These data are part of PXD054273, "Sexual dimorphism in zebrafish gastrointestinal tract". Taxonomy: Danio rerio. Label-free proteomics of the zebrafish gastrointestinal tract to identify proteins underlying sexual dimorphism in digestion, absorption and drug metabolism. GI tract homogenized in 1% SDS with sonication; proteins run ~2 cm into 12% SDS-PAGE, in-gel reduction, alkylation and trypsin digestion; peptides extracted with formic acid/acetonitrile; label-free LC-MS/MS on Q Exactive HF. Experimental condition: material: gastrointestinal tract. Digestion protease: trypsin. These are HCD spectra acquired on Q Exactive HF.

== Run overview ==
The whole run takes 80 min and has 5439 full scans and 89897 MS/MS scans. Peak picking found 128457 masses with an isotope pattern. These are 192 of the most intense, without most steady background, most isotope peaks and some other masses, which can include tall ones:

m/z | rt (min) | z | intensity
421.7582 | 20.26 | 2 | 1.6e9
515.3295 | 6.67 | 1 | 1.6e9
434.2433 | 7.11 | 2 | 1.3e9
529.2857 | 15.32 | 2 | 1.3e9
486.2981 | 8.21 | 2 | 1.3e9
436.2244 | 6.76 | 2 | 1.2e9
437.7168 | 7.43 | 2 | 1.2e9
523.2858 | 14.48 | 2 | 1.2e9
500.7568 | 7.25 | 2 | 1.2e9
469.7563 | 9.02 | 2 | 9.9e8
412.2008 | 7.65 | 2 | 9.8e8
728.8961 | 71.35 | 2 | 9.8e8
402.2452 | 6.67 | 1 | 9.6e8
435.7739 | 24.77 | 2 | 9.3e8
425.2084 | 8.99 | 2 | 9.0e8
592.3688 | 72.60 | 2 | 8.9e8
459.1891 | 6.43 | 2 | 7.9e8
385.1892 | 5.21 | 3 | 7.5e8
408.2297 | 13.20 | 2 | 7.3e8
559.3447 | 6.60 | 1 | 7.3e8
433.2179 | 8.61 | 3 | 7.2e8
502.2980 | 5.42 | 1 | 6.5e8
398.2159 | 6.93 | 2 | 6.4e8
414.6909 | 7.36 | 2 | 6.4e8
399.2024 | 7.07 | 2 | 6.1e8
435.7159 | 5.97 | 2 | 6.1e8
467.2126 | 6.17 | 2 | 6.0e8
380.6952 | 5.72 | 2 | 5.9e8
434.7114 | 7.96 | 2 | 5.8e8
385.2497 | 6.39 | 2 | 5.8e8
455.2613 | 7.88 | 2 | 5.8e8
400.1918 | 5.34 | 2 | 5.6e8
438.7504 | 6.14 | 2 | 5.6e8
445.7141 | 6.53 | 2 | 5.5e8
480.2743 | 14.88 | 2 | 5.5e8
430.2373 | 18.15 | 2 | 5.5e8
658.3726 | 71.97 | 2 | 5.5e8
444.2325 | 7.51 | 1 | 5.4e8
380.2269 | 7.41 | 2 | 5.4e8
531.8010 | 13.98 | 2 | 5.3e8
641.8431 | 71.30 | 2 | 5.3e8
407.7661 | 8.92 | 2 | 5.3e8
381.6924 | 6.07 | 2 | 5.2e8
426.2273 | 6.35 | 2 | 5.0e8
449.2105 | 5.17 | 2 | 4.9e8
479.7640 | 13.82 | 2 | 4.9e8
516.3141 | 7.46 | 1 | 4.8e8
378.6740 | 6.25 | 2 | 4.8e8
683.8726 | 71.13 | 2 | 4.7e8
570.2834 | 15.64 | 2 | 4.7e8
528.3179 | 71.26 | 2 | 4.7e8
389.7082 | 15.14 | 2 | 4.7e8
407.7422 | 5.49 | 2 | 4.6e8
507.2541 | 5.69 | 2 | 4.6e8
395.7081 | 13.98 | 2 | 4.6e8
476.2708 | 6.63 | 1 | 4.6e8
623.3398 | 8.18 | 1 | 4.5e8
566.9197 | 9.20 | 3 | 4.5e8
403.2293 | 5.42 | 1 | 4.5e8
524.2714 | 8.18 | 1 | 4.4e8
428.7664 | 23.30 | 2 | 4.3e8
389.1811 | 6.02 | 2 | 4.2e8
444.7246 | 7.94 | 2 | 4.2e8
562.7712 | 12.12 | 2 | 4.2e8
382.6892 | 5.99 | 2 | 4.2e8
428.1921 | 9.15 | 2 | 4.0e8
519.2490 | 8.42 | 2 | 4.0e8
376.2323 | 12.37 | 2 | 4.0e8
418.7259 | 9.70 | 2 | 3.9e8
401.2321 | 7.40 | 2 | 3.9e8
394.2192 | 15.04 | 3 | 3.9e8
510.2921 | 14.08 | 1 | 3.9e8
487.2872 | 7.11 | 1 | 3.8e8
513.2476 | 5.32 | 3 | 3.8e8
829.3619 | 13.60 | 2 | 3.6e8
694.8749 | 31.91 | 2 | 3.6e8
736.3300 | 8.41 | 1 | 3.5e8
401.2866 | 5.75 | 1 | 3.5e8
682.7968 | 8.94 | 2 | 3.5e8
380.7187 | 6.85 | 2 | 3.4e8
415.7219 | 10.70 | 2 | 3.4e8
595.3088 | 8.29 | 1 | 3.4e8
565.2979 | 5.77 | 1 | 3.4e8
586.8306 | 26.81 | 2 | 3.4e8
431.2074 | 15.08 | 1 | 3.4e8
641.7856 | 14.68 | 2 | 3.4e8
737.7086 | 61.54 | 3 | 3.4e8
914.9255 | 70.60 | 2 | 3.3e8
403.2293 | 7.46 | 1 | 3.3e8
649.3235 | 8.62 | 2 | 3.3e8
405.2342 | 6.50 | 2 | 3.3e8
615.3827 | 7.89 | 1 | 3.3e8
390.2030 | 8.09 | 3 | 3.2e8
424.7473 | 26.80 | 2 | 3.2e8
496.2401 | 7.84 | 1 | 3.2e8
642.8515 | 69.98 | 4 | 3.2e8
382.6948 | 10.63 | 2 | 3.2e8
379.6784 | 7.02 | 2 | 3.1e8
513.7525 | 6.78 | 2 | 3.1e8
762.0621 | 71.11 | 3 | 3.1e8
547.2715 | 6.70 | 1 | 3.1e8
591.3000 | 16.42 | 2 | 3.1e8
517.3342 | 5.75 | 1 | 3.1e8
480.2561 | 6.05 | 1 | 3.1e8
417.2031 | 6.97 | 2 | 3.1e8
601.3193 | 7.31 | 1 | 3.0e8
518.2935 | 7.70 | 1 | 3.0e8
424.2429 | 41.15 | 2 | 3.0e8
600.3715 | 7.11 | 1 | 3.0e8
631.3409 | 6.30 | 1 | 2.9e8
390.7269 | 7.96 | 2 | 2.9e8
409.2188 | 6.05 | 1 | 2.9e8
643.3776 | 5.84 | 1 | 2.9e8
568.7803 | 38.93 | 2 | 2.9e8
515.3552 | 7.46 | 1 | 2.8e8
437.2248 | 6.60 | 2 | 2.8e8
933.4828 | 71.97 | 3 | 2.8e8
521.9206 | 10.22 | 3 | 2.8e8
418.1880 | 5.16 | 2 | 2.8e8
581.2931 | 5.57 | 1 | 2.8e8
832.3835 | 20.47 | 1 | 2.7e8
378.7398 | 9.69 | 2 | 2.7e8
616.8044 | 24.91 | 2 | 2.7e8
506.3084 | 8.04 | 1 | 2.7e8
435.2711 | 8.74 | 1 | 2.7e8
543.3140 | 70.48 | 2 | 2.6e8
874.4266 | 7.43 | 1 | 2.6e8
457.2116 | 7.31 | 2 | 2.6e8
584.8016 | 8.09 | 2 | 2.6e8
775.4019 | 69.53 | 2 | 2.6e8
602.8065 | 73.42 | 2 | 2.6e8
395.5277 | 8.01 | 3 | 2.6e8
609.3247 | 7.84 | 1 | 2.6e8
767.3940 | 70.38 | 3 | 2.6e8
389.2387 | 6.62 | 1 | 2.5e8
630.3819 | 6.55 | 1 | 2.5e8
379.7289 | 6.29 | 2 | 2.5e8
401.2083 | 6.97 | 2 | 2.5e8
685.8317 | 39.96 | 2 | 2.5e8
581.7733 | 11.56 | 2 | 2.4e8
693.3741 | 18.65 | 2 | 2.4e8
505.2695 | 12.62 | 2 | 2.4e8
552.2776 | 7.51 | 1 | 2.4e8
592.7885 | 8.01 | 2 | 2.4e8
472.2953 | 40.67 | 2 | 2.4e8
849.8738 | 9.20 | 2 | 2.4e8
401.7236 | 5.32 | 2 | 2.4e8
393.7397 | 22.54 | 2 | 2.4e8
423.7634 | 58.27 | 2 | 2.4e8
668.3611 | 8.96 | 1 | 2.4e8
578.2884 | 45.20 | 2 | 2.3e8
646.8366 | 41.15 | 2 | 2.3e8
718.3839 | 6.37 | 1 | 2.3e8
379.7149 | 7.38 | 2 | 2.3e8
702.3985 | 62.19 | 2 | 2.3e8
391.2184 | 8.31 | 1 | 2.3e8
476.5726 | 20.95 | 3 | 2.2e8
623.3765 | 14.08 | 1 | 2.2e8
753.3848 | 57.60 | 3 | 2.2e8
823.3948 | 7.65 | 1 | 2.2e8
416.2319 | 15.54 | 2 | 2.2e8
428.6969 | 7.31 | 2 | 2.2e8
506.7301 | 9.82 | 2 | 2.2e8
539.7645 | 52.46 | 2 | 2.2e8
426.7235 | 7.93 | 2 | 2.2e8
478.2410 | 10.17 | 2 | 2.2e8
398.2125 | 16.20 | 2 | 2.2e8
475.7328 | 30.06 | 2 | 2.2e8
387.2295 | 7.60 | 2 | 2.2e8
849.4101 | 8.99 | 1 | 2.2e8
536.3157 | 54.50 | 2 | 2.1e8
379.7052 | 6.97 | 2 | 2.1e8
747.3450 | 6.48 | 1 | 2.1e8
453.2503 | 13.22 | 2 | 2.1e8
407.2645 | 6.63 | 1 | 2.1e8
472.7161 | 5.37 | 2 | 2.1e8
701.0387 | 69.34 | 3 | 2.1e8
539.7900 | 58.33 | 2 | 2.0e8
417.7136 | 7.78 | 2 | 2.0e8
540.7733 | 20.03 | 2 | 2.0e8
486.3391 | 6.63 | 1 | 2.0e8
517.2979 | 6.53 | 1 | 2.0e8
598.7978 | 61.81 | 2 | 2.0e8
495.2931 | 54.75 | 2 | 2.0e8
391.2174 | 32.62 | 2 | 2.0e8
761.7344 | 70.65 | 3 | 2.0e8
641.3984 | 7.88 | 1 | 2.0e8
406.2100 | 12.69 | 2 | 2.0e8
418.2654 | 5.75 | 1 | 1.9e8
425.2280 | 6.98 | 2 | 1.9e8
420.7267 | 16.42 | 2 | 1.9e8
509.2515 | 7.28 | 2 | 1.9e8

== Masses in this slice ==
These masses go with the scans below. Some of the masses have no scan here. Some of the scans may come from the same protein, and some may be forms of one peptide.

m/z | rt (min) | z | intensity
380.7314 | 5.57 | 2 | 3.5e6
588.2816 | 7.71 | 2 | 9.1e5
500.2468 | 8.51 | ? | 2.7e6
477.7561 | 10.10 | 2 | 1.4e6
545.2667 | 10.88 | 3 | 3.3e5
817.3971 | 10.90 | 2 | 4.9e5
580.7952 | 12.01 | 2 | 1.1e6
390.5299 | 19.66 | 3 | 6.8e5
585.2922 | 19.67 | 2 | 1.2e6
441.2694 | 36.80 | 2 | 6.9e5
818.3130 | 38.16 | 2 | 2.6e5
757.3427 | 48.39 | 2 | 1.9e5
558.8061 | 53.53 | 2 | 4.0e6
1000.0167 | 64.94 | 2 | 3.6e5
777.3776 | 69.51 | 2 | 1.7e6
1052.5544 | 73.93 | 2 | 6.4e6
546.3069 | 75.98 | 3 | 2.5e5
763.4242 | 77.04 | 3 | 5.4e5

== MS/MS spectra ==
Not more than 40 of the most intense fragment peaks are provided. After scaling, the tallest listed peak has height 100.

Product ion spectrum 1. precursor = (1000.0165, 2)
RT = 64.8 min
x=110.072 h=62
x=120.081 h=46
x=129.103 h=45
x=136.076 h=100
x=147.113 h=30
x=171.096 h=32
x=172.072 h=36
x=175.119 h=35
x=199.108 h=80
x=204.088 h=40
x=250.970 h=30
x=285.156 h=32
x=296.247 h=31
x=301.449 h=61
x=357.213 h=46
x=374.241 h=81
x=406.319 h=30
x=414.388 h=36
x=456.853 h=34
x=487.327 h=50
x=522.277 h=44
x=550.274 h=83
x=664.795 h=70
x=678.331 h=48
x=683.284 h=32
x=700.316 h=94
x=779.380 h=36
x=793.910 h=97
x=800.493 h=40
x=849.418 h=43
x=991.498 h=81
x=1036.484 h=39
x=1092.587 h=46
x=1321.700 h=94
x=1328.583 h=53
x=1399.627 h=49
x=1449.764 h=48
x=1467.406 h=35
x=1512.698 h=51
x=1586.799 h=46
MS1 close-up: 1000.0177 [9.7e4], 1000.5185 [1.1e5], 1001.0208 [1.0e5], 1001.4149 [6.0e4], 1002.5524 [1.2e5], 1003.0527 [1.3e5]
Top candidate: GNIQHQTQEYEALLNIK (prob. 99%)
Assignments: imm. H = 110.072, y(1)-H2O = 129.103, imm. Y = 136.076, y(1) = 147.113, b(2) = 172.072, b(3) = 285.156, y(3)-NH3 = 357.213, y(3) = 374.241, y(4) = 487.327, a(5) = 522.277, b(5) = 550.274, b(11)++ = 664.795, b(6) = 678.331, b(12)++ = 700.316, b(7) = 779.380, y(13)++ = 793.910, y(7) = 800.493, y(14)-NH3++ = 849.418, p-NH3++ = 991.498, b(9) = 1036.484, y(9) = 1092.587, y(11) = 1321.700, b(11) = 1328.583, b(12) = 1399.627, y(12) = 1449.764, b(13) = 1512.698, y(13) = 1586.799

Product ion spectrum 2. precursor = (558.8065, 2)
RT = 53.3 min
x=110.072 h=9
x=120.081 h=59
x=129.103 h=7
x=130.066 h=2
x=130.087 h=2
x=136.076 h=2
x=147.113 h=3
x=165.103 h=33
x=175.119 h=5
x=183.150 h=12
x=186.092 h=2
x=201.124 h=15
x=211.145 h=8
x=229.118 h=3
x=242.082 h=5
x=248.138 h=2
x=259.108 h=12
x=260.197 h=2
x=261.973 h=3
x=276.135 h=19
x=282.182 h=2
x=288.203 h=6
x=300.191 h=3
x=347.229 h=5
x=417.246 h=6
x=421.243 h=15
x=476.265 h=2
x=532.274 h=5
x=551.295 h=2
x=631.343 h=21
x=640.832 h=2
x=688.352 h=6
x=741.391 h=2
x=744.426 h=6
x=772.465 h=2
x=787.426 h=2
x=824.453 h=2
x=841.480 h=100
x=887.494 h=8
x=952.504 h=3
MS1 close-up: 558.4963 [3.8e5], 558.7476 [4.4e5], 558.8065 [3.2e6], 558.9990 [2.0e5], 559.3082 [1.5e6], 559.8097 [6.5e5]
Top candidate: FQPIVDELR (prob. 99%)
Assignments: imm. F = 120.081, y(1) = 175.119, int PI-CO = 183.150, int PI = 211.145, a(2) = 248.138, b(2)-NH3 = 259.108, b(2) = 276.135, y(2) = 288.203, y(3) = 417.246, y(7)++ = 421.243, y(8)-H2O++ = 476.265, y(4) = 532.274, y(5) = 631.343, y(6) = 744.426, y(7)-NH3 = 824.453, y(7) = 841.480, y(8)-NH3 = 952.504

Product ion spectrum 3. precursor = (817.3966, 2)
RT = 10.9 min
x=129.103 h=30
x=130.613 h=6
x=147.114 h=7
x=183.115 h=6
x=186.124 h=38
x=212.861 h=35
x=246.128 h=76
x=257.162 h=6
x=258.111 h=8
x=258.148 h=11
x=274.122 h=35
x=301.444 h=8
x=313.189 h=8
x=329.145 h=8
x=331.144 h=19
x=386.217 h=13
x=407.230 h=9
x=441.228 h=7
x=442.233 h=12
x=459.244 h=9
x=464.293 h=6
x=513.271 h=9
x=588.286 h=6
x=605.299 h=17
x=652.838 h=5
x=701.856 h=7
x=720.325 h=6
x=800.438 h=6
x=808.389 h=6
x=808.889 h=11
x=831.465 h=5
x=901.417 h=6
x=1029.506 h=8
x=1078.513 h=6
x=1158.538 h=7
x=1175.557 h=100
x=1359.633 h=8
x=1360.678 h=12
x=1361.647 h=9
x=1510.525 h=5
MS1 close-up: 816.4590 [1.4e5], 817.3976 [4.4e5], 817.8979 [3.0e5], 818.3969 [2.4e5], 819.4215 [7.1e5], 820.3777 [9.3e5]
Top candidate: C(+57.02)IGKPGSTLDNSEQK (prob. 99%)
Assignments: y(1)-H2O = 129.103, y(1) = 147.114, int GK = 186.124, a(2) = 246.128, y(2)-H2O = 257.162, int EQ = 258.111, y(2)-NH3 = 258.148, b(2) = 274.122, b(3) = 331.144, b(4)-H2O = 441.228, b(4) = 459.244, y(11)++ = 588.286, y(5) = 605.299, y(6) = 720.325, p-H2O++ = 808.389, p-NH3++ = 808.889, b(10) = 1029.506, y(10) = 1078.513, y(11)-NH3 = 1158.538, y(11) = 1175.557, b(13) = 1359.633, y(13) = 1360.678

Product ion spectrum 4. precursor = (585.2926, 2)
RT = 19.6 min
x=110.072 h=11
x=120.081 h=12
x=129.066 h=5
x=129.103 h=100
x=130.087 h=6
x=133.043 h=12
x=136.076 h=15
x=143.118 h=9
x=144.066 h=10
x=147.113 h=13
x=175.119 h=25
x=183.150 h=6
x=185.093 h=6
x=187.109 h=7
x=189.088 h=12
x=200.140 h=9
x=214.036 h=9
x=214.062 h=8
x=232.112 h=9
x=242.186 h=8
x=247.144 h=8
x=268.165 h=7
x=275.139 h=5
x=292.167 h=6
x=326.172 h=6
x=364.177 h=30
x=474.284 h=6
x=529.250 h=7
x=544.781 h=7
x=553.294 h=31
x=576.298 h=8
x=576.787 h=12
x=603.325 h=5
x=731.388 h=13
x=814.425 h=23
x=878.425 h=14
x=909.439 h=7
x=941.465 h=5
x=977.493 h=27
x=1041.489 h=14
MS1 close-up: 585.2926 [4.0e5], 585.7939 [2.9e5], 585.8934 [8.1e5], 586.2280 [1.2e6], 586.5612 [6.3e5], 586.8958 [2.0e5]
Top candidate: KYM(+15.99)QELWR (prob. 99%)
Assignments: imm. Y = 136.076, y(1) = 175.119, b(2)-NH3 = 275.139, b(2) = 292.167, y(3) = 474.284, p-CH4SO++ = 553.294, p-H2O++ = 576.298, p-NH3++ = 576.787, y(4) = 603.325, y(5) = 731.388, y(6)-CH4SO = 814.425, y(6) = 878.425, y(7)-CH4SO = 977.493, y(7) = 1041.489

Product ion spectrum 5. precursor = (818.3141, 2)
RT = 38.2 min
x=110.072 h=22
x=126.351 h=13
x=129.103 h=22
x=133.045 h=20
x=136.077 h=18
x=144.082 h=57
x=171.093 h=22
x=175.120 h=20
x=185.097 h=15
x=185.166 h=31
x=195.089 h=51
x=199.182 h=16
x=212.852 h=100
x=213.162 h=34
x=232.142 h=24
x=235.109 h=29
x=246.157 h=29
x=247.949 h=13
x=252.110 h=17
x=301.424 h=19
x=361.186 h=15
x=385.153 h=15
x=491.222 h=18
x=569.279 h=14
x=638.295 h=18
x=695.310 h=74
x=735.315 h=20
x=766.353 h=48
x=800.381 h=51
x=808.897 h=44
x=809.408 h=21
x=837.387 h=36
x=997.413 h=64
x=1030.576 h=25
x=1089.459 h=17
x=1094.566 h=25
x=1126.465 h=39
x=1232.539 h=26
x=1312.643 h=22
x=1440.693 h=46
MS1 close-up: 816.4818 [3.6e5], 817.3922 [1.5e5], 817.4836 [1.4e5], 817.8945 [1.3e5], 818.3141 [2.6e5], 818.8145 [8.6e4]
Top candidate: YASSSSGGESSC(+57.02)DEGR (prob. 30%) or anything else (prob. 70%)
Assignments: imm. C(cam) = 133.045, imm. Y = 136.077, y(1) = 175.120, y(2) = 232.142, b(2) = 235.109, y(3) = 361.186

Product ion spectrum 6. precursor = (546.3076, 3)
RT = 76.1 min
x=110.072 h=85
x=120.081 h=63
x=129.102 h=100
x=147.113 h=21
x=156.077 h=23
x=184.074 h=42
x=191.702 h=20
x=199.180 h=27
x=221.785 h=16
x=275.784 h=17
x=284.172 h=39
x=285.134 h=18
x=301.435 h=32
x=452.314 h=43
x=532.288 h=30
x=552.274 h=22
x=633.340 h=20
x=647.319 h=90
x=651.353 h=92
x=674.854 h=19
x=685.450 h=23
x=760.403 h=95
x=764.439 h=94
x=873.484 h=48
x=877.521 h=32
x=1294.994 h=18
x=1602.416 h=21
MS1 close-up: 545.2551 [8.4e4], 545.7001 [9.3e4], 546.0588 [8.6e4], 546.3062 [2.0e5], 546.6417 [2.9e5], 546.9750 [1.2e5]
Top candidate: KFFEVILIDTFHK (prob. 99%)
Assignments: imm. H = 110.072, imm. F = 120.081, y(1)-H2O = 129.102, y(1) = 147.113, y(2) = 284.172, int FH = 285.134, y(4) = 532.288, b(5)-H2O = 633.340, y(5) = 647.319, b(5) = 651.353, y(6) = 760.403, b(6) = 764.439, y(7) = 873.484, b(7) = 877.521

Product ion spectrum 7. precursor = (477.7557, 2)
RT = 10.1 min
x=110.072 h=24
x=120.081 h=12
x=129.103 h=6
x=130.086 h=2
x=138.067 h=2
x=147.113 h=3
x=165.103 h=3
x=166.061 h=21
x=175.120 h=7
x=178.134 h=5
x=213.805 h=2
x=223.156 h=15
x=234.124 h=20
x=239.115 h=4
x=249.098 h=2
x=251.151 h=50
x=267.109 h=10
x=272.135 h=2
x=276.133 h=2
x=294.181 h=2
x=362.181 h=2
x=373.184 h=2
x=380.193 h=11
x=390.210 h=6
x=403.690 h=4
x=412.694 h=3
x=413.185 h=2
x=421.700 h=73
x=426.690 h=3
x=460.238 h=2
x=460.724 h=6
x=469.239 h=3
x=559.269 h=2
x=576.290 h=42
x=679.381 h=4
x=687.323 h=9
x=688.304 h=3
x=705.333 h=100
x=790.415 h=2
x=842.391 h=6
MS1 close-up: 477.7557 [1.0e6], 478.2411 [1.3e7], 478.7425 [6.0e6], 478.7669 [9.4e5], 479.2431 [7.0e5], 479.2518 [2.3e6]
Top candidate: FQEQFKK (prob. 75%) or anything else (prob. 25%)
Assignments: imm. F = 120.081, y(1)-H2O = 129.103, y(1)-NH3 = 130.086, y(1) = 147.113, b(2) = 276.133, p-NH3++ = 469.239, y(5) = 679.381, y(6)-NH3 = 790.415

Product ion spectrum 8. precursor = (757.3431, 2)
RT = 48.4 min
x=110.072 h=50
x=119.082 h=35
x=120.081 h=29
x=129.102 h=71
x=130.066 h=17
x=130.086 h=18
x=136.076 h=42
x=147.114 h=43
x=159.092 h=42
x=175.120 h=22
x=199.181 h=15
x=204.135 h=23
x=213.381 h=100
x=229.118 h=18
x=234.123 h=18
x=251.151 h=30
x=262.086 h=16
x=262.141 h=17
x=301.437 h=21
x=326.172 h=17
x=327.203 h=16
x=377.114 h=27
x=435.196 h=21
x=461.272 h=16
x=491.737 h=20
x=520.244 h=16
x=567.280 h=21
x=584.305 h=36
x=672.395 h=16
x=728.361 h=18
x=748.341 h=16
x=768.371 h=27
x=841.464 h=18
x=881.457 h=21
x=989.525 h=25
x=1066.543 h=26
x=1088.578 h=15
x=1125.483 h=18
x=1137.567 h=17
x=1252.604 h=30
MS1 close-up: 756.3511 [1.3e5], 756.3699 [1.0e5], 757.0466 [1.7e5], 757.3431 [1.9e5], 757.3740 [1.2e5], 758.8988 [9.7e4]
Top candidate: TC(+57.02)DAGQLC(+57.02)FSGLGK (prob. 99%)
Assignments: imm. F = 120.081, y(1)-H2O = 129.102, y(1)-NH3 = 130.086, y(1) = 147.114, y(2) = 204.135, b(2) = 262.086, b(3) = 377.114, y(5) = 461.272, p-H2O++ = 748.341, y(7) = 768.371, y(8) = 881.457, y(10) = 1066.543, y(11) = 1137.567, y(12) = 1252.604

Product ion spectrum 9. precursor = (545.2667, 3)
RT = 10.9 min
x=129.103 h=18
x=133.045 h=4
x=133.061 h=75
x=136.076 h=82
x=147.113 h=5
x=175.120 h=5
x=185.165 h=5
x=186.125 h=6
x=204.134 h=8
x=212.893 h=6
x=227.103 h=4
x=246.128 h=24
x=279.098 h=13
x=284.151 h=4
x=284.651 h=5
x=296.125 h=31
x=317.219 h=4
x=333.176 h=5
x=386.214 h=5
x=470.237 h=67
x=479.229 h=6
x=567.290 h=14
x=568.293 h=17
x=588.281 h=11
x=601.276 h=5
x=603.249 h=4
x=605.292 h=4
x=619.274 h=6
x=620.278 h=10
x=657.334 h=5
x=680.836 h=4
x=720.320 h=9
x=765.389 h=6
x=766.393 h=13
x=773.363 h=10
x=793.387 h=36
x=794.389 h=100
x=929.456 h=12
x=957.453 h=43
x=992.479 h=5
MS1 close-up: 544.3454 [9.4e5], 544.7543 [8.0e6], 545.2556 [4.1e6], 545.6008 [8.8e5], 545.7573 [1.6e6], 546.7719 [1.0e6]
Same neutral mass as scan 3, in a different charge state and at about the same time. The peaks in common include that scan's y(1), y(5), y(6) and y(11)++.
Top candidate: C(+57.02)IGKPGSTLDNSEQK (prob. 90%)
Assignments: y(1)-H2O = 129.103, a(1) = 133.045, y(1) = 147.113, y(4)++ = 246.128, y(11)++ = 588.281, y(5) = 605.292, y(13)++ = 680.836, y(6) = 720.320

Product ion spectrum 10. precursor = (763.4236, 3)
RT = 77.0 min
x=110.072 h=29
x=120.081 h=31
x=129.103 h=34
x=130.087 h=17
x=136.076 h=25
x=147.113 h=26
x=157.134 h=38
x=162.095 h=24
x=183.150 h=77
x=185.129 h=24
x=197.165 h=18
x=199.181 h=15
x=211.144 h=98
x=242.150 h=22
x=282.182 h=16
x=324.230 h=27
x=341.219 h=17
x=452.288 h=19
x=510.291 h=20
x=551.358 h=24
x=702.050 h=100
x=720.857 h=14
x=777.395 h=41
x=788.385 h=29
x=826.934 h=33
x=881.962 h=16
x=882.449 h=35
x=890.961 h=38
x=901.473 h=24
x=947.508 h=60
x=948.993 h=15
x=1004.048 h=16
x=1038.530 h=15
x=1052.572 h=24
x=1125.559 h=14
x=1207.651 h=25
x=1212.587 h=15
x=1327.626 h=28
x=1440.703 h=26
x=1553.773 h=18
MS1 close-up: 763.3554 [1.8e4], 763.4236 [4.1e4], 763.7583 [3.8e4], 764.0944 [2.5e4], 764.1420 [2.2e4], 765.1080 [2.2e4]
Top candidate: LAPLIQVILDSSHLYDYTVK (prob. 99%)
Assignments: imm. H = 110.072, y(1)-H2O = 129.103, y(1)-NH3 = 130.087, imm. Y = 136.076, y(1) = 147.113, a(2) = 157.134, int PL-CO = 183.150, b(2) = 185.129, int PL = 211.144, int IQ = 242.150, b(3) = 282.182, int PLI = 324.230, int IQV = 341.219, int PLIQ = 452.288, y(4) = 510.291, int PLIQV = 551.358, y(18)+++ = 702.050, y(12)++ = 720.857, y(13)++ = 777.395, y(6) = 788.385, y(14)++ = 826.934, y(15)-H2O++ = 881.962, y(15)-NH3++ = 882.449, y(15)++ = 890.961, y(7) = 901.473, y(16)++ = 947.508, y(17)++ = 1004.048, y(8) = 1038.530, y(18)++ = 1052.572, y(9) = 1125.559, y(10) = 1212.587, y(11) = 1327.626, y(12) = 1440.703, y(13) = 1553.773

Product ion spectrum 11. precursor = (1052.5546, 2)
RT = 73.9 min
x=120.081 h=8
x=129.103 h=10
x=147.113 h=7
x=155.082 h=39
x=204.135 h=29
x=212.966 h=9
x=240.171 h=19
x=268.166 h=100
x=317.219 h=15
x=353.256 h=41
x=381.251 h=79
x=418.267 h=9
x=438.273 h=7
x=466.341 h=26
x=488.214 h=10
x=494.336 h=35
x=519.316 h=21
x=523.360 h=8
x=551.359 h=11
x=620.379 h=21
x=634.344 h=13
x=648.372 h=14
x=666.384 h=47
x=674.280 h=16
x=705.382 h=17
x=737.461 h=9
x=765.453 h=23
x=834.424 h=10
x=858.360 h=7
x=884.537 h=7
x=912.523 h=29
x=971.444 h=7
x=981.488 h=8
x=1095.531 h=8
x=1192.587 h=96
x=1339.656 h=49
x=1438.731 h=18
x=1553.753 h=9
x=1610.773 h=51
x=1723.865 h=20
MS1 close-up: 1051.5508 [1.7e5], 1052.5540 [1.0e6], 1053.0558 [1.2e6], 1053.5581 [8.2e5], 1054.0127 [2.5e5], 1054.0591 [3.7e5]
Top candidate: PGILLGDVFPNFEADTTIGK (prob. 99%)
Assignments: imm. F = 120.081, y(1)-H2O = 129.103, y(1) = 147.113, b(2) = 155.082, y(2) = 204.135, a(3) = 240.171, b(3) = 268.166, y(3) = 317.219, a(4) = 353.256, b(4) = 381.251, y(4) = 418.267, a(5) = 466.341, int PNFE = 488.214, b(5) = 494.336, y(5) = 519.316, a(6) = 523.360, b(6) = 551.359, y(6) = 634.344, b(7)-H2O = 648.372, b(7) = 666.384, int PNFEAD = 674.280, y(7) = 705.382, a(8) = 737.461, b(8) = 765.453, y(8) = 834.424, b(9) = 912.523, y(9) = 981.488, y(10) = 1095.531, y(11) = 1192.587, y(12) = 1339.656, y(13) = 1438.731, y(14) = 1553.753, y(15) = 1610.773, y(16) = 1723.865

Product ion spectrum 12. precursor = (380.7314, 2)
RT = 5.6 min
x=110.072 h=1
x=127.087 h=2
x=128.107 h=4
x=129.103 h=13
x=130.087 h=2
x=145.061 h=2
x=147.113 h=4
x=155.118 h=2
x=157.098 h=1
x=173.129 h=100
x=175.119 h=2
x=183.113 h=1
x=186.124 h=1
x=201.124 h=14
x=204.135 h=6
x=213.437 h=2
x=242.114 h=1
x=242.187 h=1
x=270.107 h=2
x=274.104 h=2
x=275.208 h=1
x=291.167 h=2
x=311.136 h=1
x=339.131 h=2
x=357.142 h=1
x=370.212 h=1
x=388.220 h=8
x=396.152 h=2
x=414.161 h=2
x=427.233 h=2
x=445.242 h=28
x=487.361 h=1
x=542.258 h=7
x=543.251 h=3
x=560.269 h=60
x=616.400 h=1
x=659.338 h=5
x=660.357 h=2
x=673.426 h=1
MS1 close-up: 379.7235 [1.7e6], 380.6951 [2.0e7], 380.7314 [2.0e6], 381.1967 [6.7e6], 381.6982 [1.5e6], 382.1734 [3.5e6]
Top candidate: SGEVLKK (prob. 90%)
Assignments: y(1)-H2O = 129.103, y(1)-NH3 = 130.087, b(2) = 145.061, y(1) = 147.113, b(3) = 274.104, y(2) = 275.208, y(4) = 487.361, y(5) = 616.400, y(6) = 673.426
Another precursor seems to contribute: TVDGPSGK, charge 2, m/z 380.70; its peaks: b(2) = 201.124, y(2) = 204.135, y(3) = 291.167, y(4) = 388.220, y(5) = 445.242, y(6) = 560.269, y(7) = 659.338

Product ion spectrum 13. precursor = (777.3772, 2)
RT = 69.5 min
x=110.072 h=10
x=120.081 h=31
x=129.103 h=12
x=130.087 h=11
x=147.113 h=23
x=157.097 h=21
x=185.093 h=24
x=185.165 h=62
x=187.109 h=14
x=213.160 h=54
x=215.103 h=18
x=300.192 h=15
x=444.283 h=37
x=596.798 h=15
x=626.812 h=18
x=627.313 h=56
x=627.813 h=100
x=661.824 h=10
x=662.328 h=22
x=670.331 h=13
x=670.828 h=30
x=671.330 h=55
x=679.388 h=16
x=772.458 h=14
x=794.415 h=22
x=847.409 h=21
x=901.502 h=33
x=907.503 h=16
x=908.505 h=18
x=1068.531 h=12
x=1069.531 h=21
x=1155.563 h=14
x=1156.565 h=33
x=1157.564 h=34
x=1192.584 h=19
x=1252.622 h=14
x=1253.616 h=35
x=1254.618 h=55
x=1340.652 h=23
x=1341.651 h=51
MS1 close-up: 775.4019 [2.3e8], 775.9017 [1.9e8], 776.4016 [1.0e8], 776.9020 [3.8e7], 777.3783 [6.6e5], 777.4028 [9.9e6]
Compared with scan 11, the neutral mass is about 550.35 Da lighter. Shared peaks include scan 11's y(1) and y(11). Shifted by that mass: that scan's b(8) to 215.103 (b(2) here).
Top candidate: DVFPNFEADTTIGK (prob. 60%) or anything else (prob. 40%)
Assignments: imm. F = 120.081, y(1)-H2O = 129.103, y(1)-NH3 = 130.087, y(1) = 147.113, a(2) = 187.109, b(2) = 215.103, y(3)-NH3 = 300.192, y(11)++ = 596.798, y(12)-NH3++ = 661.824, y(12)++ = 670.331, y(11) = 1192.584

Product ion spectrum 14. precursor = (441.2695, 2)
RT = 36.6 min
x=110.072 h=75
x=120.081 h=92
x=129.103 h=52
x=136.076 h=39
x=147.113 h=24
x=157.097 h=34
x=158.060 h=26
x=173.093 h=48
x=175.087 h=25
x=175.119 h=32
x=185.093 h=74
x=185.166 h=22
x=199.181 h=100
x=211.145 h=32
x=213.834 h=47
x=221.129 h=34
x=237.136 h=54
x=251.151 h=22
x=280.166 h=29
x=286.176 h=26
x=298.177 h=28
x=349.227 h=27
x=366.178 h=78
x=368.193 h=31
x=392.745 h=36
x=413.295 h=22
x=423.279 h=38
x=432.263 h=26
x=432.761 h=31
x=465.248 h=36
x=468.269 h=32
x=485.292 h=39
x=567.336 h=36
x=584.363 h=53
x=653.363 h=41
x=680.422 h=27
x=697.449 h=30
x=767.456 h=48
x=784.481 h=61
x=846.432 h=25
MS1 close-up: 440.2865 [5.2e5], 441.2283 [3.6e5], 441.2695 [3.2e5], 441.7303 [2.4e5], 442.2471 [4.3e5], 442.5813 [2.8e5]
Top candidate: SPIVGRPR (prob. 60%) or SPVIGRPR (prob. 10%) or anything else (prob. 30%)
Assignments (top candidate): a(2) = 157.097, y(1) = 175.119, b(2) = 185.093, b(3)-H2O = 280.166, b(3) = 298.177, y(6)++ = 349.227, p-H2O++ = 432.263, p-NH3++ = 432.761, y(4)-NH3 = 468.269, y(4) = 485.292, y(5)-NH3 = 567.336, y(5) = 584.363, y(6)-NH3 = 680.422, y(6) = 697.449

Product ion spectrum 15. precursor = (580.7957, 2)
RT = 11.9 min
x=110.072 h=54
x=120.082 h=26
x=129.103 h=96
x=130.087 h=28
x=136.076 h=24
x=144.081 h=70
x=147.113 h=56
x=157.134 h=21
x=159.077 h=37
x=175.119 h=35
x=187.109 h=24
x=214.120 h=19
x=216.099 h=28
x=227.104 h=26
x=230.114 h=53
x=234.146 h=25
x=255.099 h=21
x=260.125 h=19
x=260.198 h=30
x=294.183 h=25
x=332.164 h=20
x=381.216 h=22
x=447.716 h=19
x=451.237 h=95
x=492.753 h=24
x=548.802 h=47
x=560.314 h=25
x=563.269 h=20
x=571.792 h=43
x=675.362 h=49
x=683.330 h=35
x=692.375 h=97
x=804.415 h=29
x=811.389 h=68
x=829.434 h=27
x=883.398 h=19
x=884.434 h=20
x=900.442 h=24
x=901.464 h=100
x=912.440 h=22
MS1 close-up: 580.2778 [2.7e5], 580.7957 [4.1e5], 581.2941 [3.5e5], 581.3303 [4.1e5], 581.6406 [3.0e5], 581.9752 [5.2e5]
Top candidate: TGTPESIEQAK (prob. 99%)
Assignments: y(1)-H2O = 129.103, y(1)-NH3 = 130.087, y(1) = 147.113, b(2) = 159.077, b(3) = 260.125, y(8)++ = 451.237, y(9)-H2O++ = 492.753, p-H2O++ = 571.792, y(7) = 804.415, y(8)-NH3 = 884.434, y(8) = 901.464

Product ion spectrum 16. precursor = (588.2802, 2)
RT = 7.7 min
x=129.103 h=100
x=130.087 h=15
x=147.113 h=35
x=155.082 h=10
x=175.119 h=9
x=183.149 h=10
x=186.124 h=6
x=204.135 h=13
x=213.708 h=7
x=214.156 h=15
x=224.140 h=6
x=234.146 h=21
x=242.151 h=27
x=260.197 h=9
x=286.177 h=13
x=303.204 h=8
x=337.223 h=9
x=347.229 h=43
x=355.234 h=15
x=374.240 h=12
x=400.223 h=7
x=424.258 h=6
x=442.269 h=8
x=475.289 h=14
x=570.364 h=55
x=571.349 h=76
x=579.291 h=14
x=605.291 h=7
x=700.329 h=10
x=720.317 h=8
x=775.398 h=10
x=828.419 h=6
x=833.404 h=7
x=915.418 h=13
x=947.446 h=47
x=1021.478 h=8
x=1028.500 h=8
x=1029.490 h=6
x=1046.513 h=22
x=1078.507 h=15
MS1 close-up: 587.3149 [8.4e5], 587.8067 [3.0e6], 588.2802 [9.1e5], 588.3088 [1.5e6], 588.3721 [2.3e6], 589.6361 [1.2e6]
Relative to scan 9, this peptide measures about 458.23 Da lighter. The peaks in common include scan 9's y(1), y(5) and y(6).
Top candidate: PGSTLDNSEQK (prob. 90%)
Assignments: y(1)-H2O = 129.103, y(1)-NH3 = 130.087, y(1) = 147.113, b(2) = 155.082, y(5) = 605.291, y(6) = 720.317, y(7) = 833.404, y(9) = 1021.478, y(10) = 1078.507

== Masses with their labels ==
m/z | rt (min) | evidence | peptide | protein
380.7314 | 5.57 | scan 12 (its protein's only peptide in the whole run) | SGEVLKK | hbs1l (rests on one peptide)
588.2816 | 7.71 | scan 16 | PGSTLDNSEQK | timm13
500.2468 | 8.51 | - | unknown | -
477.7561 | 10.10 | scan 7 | FQEQFKK (uncertain) | hip1, if the peptide is right
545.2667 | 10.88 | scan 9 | C(+57.02)IGKPGSTLDNSEQK | timm13
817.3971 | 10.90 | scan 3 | C(+57.02)IGKPGSTLDNSEQK | timm13
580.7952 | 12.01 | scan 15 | TGTPESIEQAK | fubp3
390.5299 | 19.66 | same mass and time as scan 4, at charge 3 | KYM(+15.99)QELWR | rpl15
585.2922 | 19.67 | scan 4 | KYM(+15.99)QELWR | rpl15
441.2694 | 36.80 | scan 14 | SPIVGRPR (uncertain) | -
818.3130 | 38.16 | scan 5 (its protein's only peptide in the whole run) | YASSSSGGESSC(+57.02)DEGR (only a guess) | kif26ab, if the peptide is right (rests on one peptide)
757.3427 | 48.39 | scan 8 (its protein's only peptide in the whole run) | TC(+57.02)DAGQLC(+57.02)FSGLGK | spaca4l (rests on one peptide)
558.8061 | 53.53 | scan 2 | FQPIVDELR | krt18 (or a close relative)
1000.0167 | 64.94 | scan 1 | GNIQHQTQEYEALLNIK | krt18 (or a close relative)
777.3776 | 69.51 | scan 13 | DVFPNFEADTTIGK (uncertain) | prdx6, if the peptide is right
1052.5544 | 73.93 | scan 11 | PGILLGDVFPNFEADTTIGK | prdx6
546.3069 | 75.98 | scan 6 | KFFEVILIDTFHK | rpl15
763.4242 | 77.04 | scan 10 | LAPLIQVILDSSHLYDYTVK | hip1

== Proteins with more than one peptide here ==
- Scans 1 and 2: 2 peptides of Keratin, type I cytoskeletal 18 (krt18, Q7ZTS4). These scans cover residues 133-141 and 358-374 of its 431 residues.
- Scans 3, 9 and 16: 2 peptides of Mitochondrial import inner membrane translocase subunit Tim13 (timm13, Q6DGJ3). These scans cover residues 50-64 of its 95 residues.
- Scans 4 and 6: 2 peptides of Ribosomal protein L15 (rpl15, Q6DHS3). These scans cover residues 5-12 and 128-140 of its 204 residues.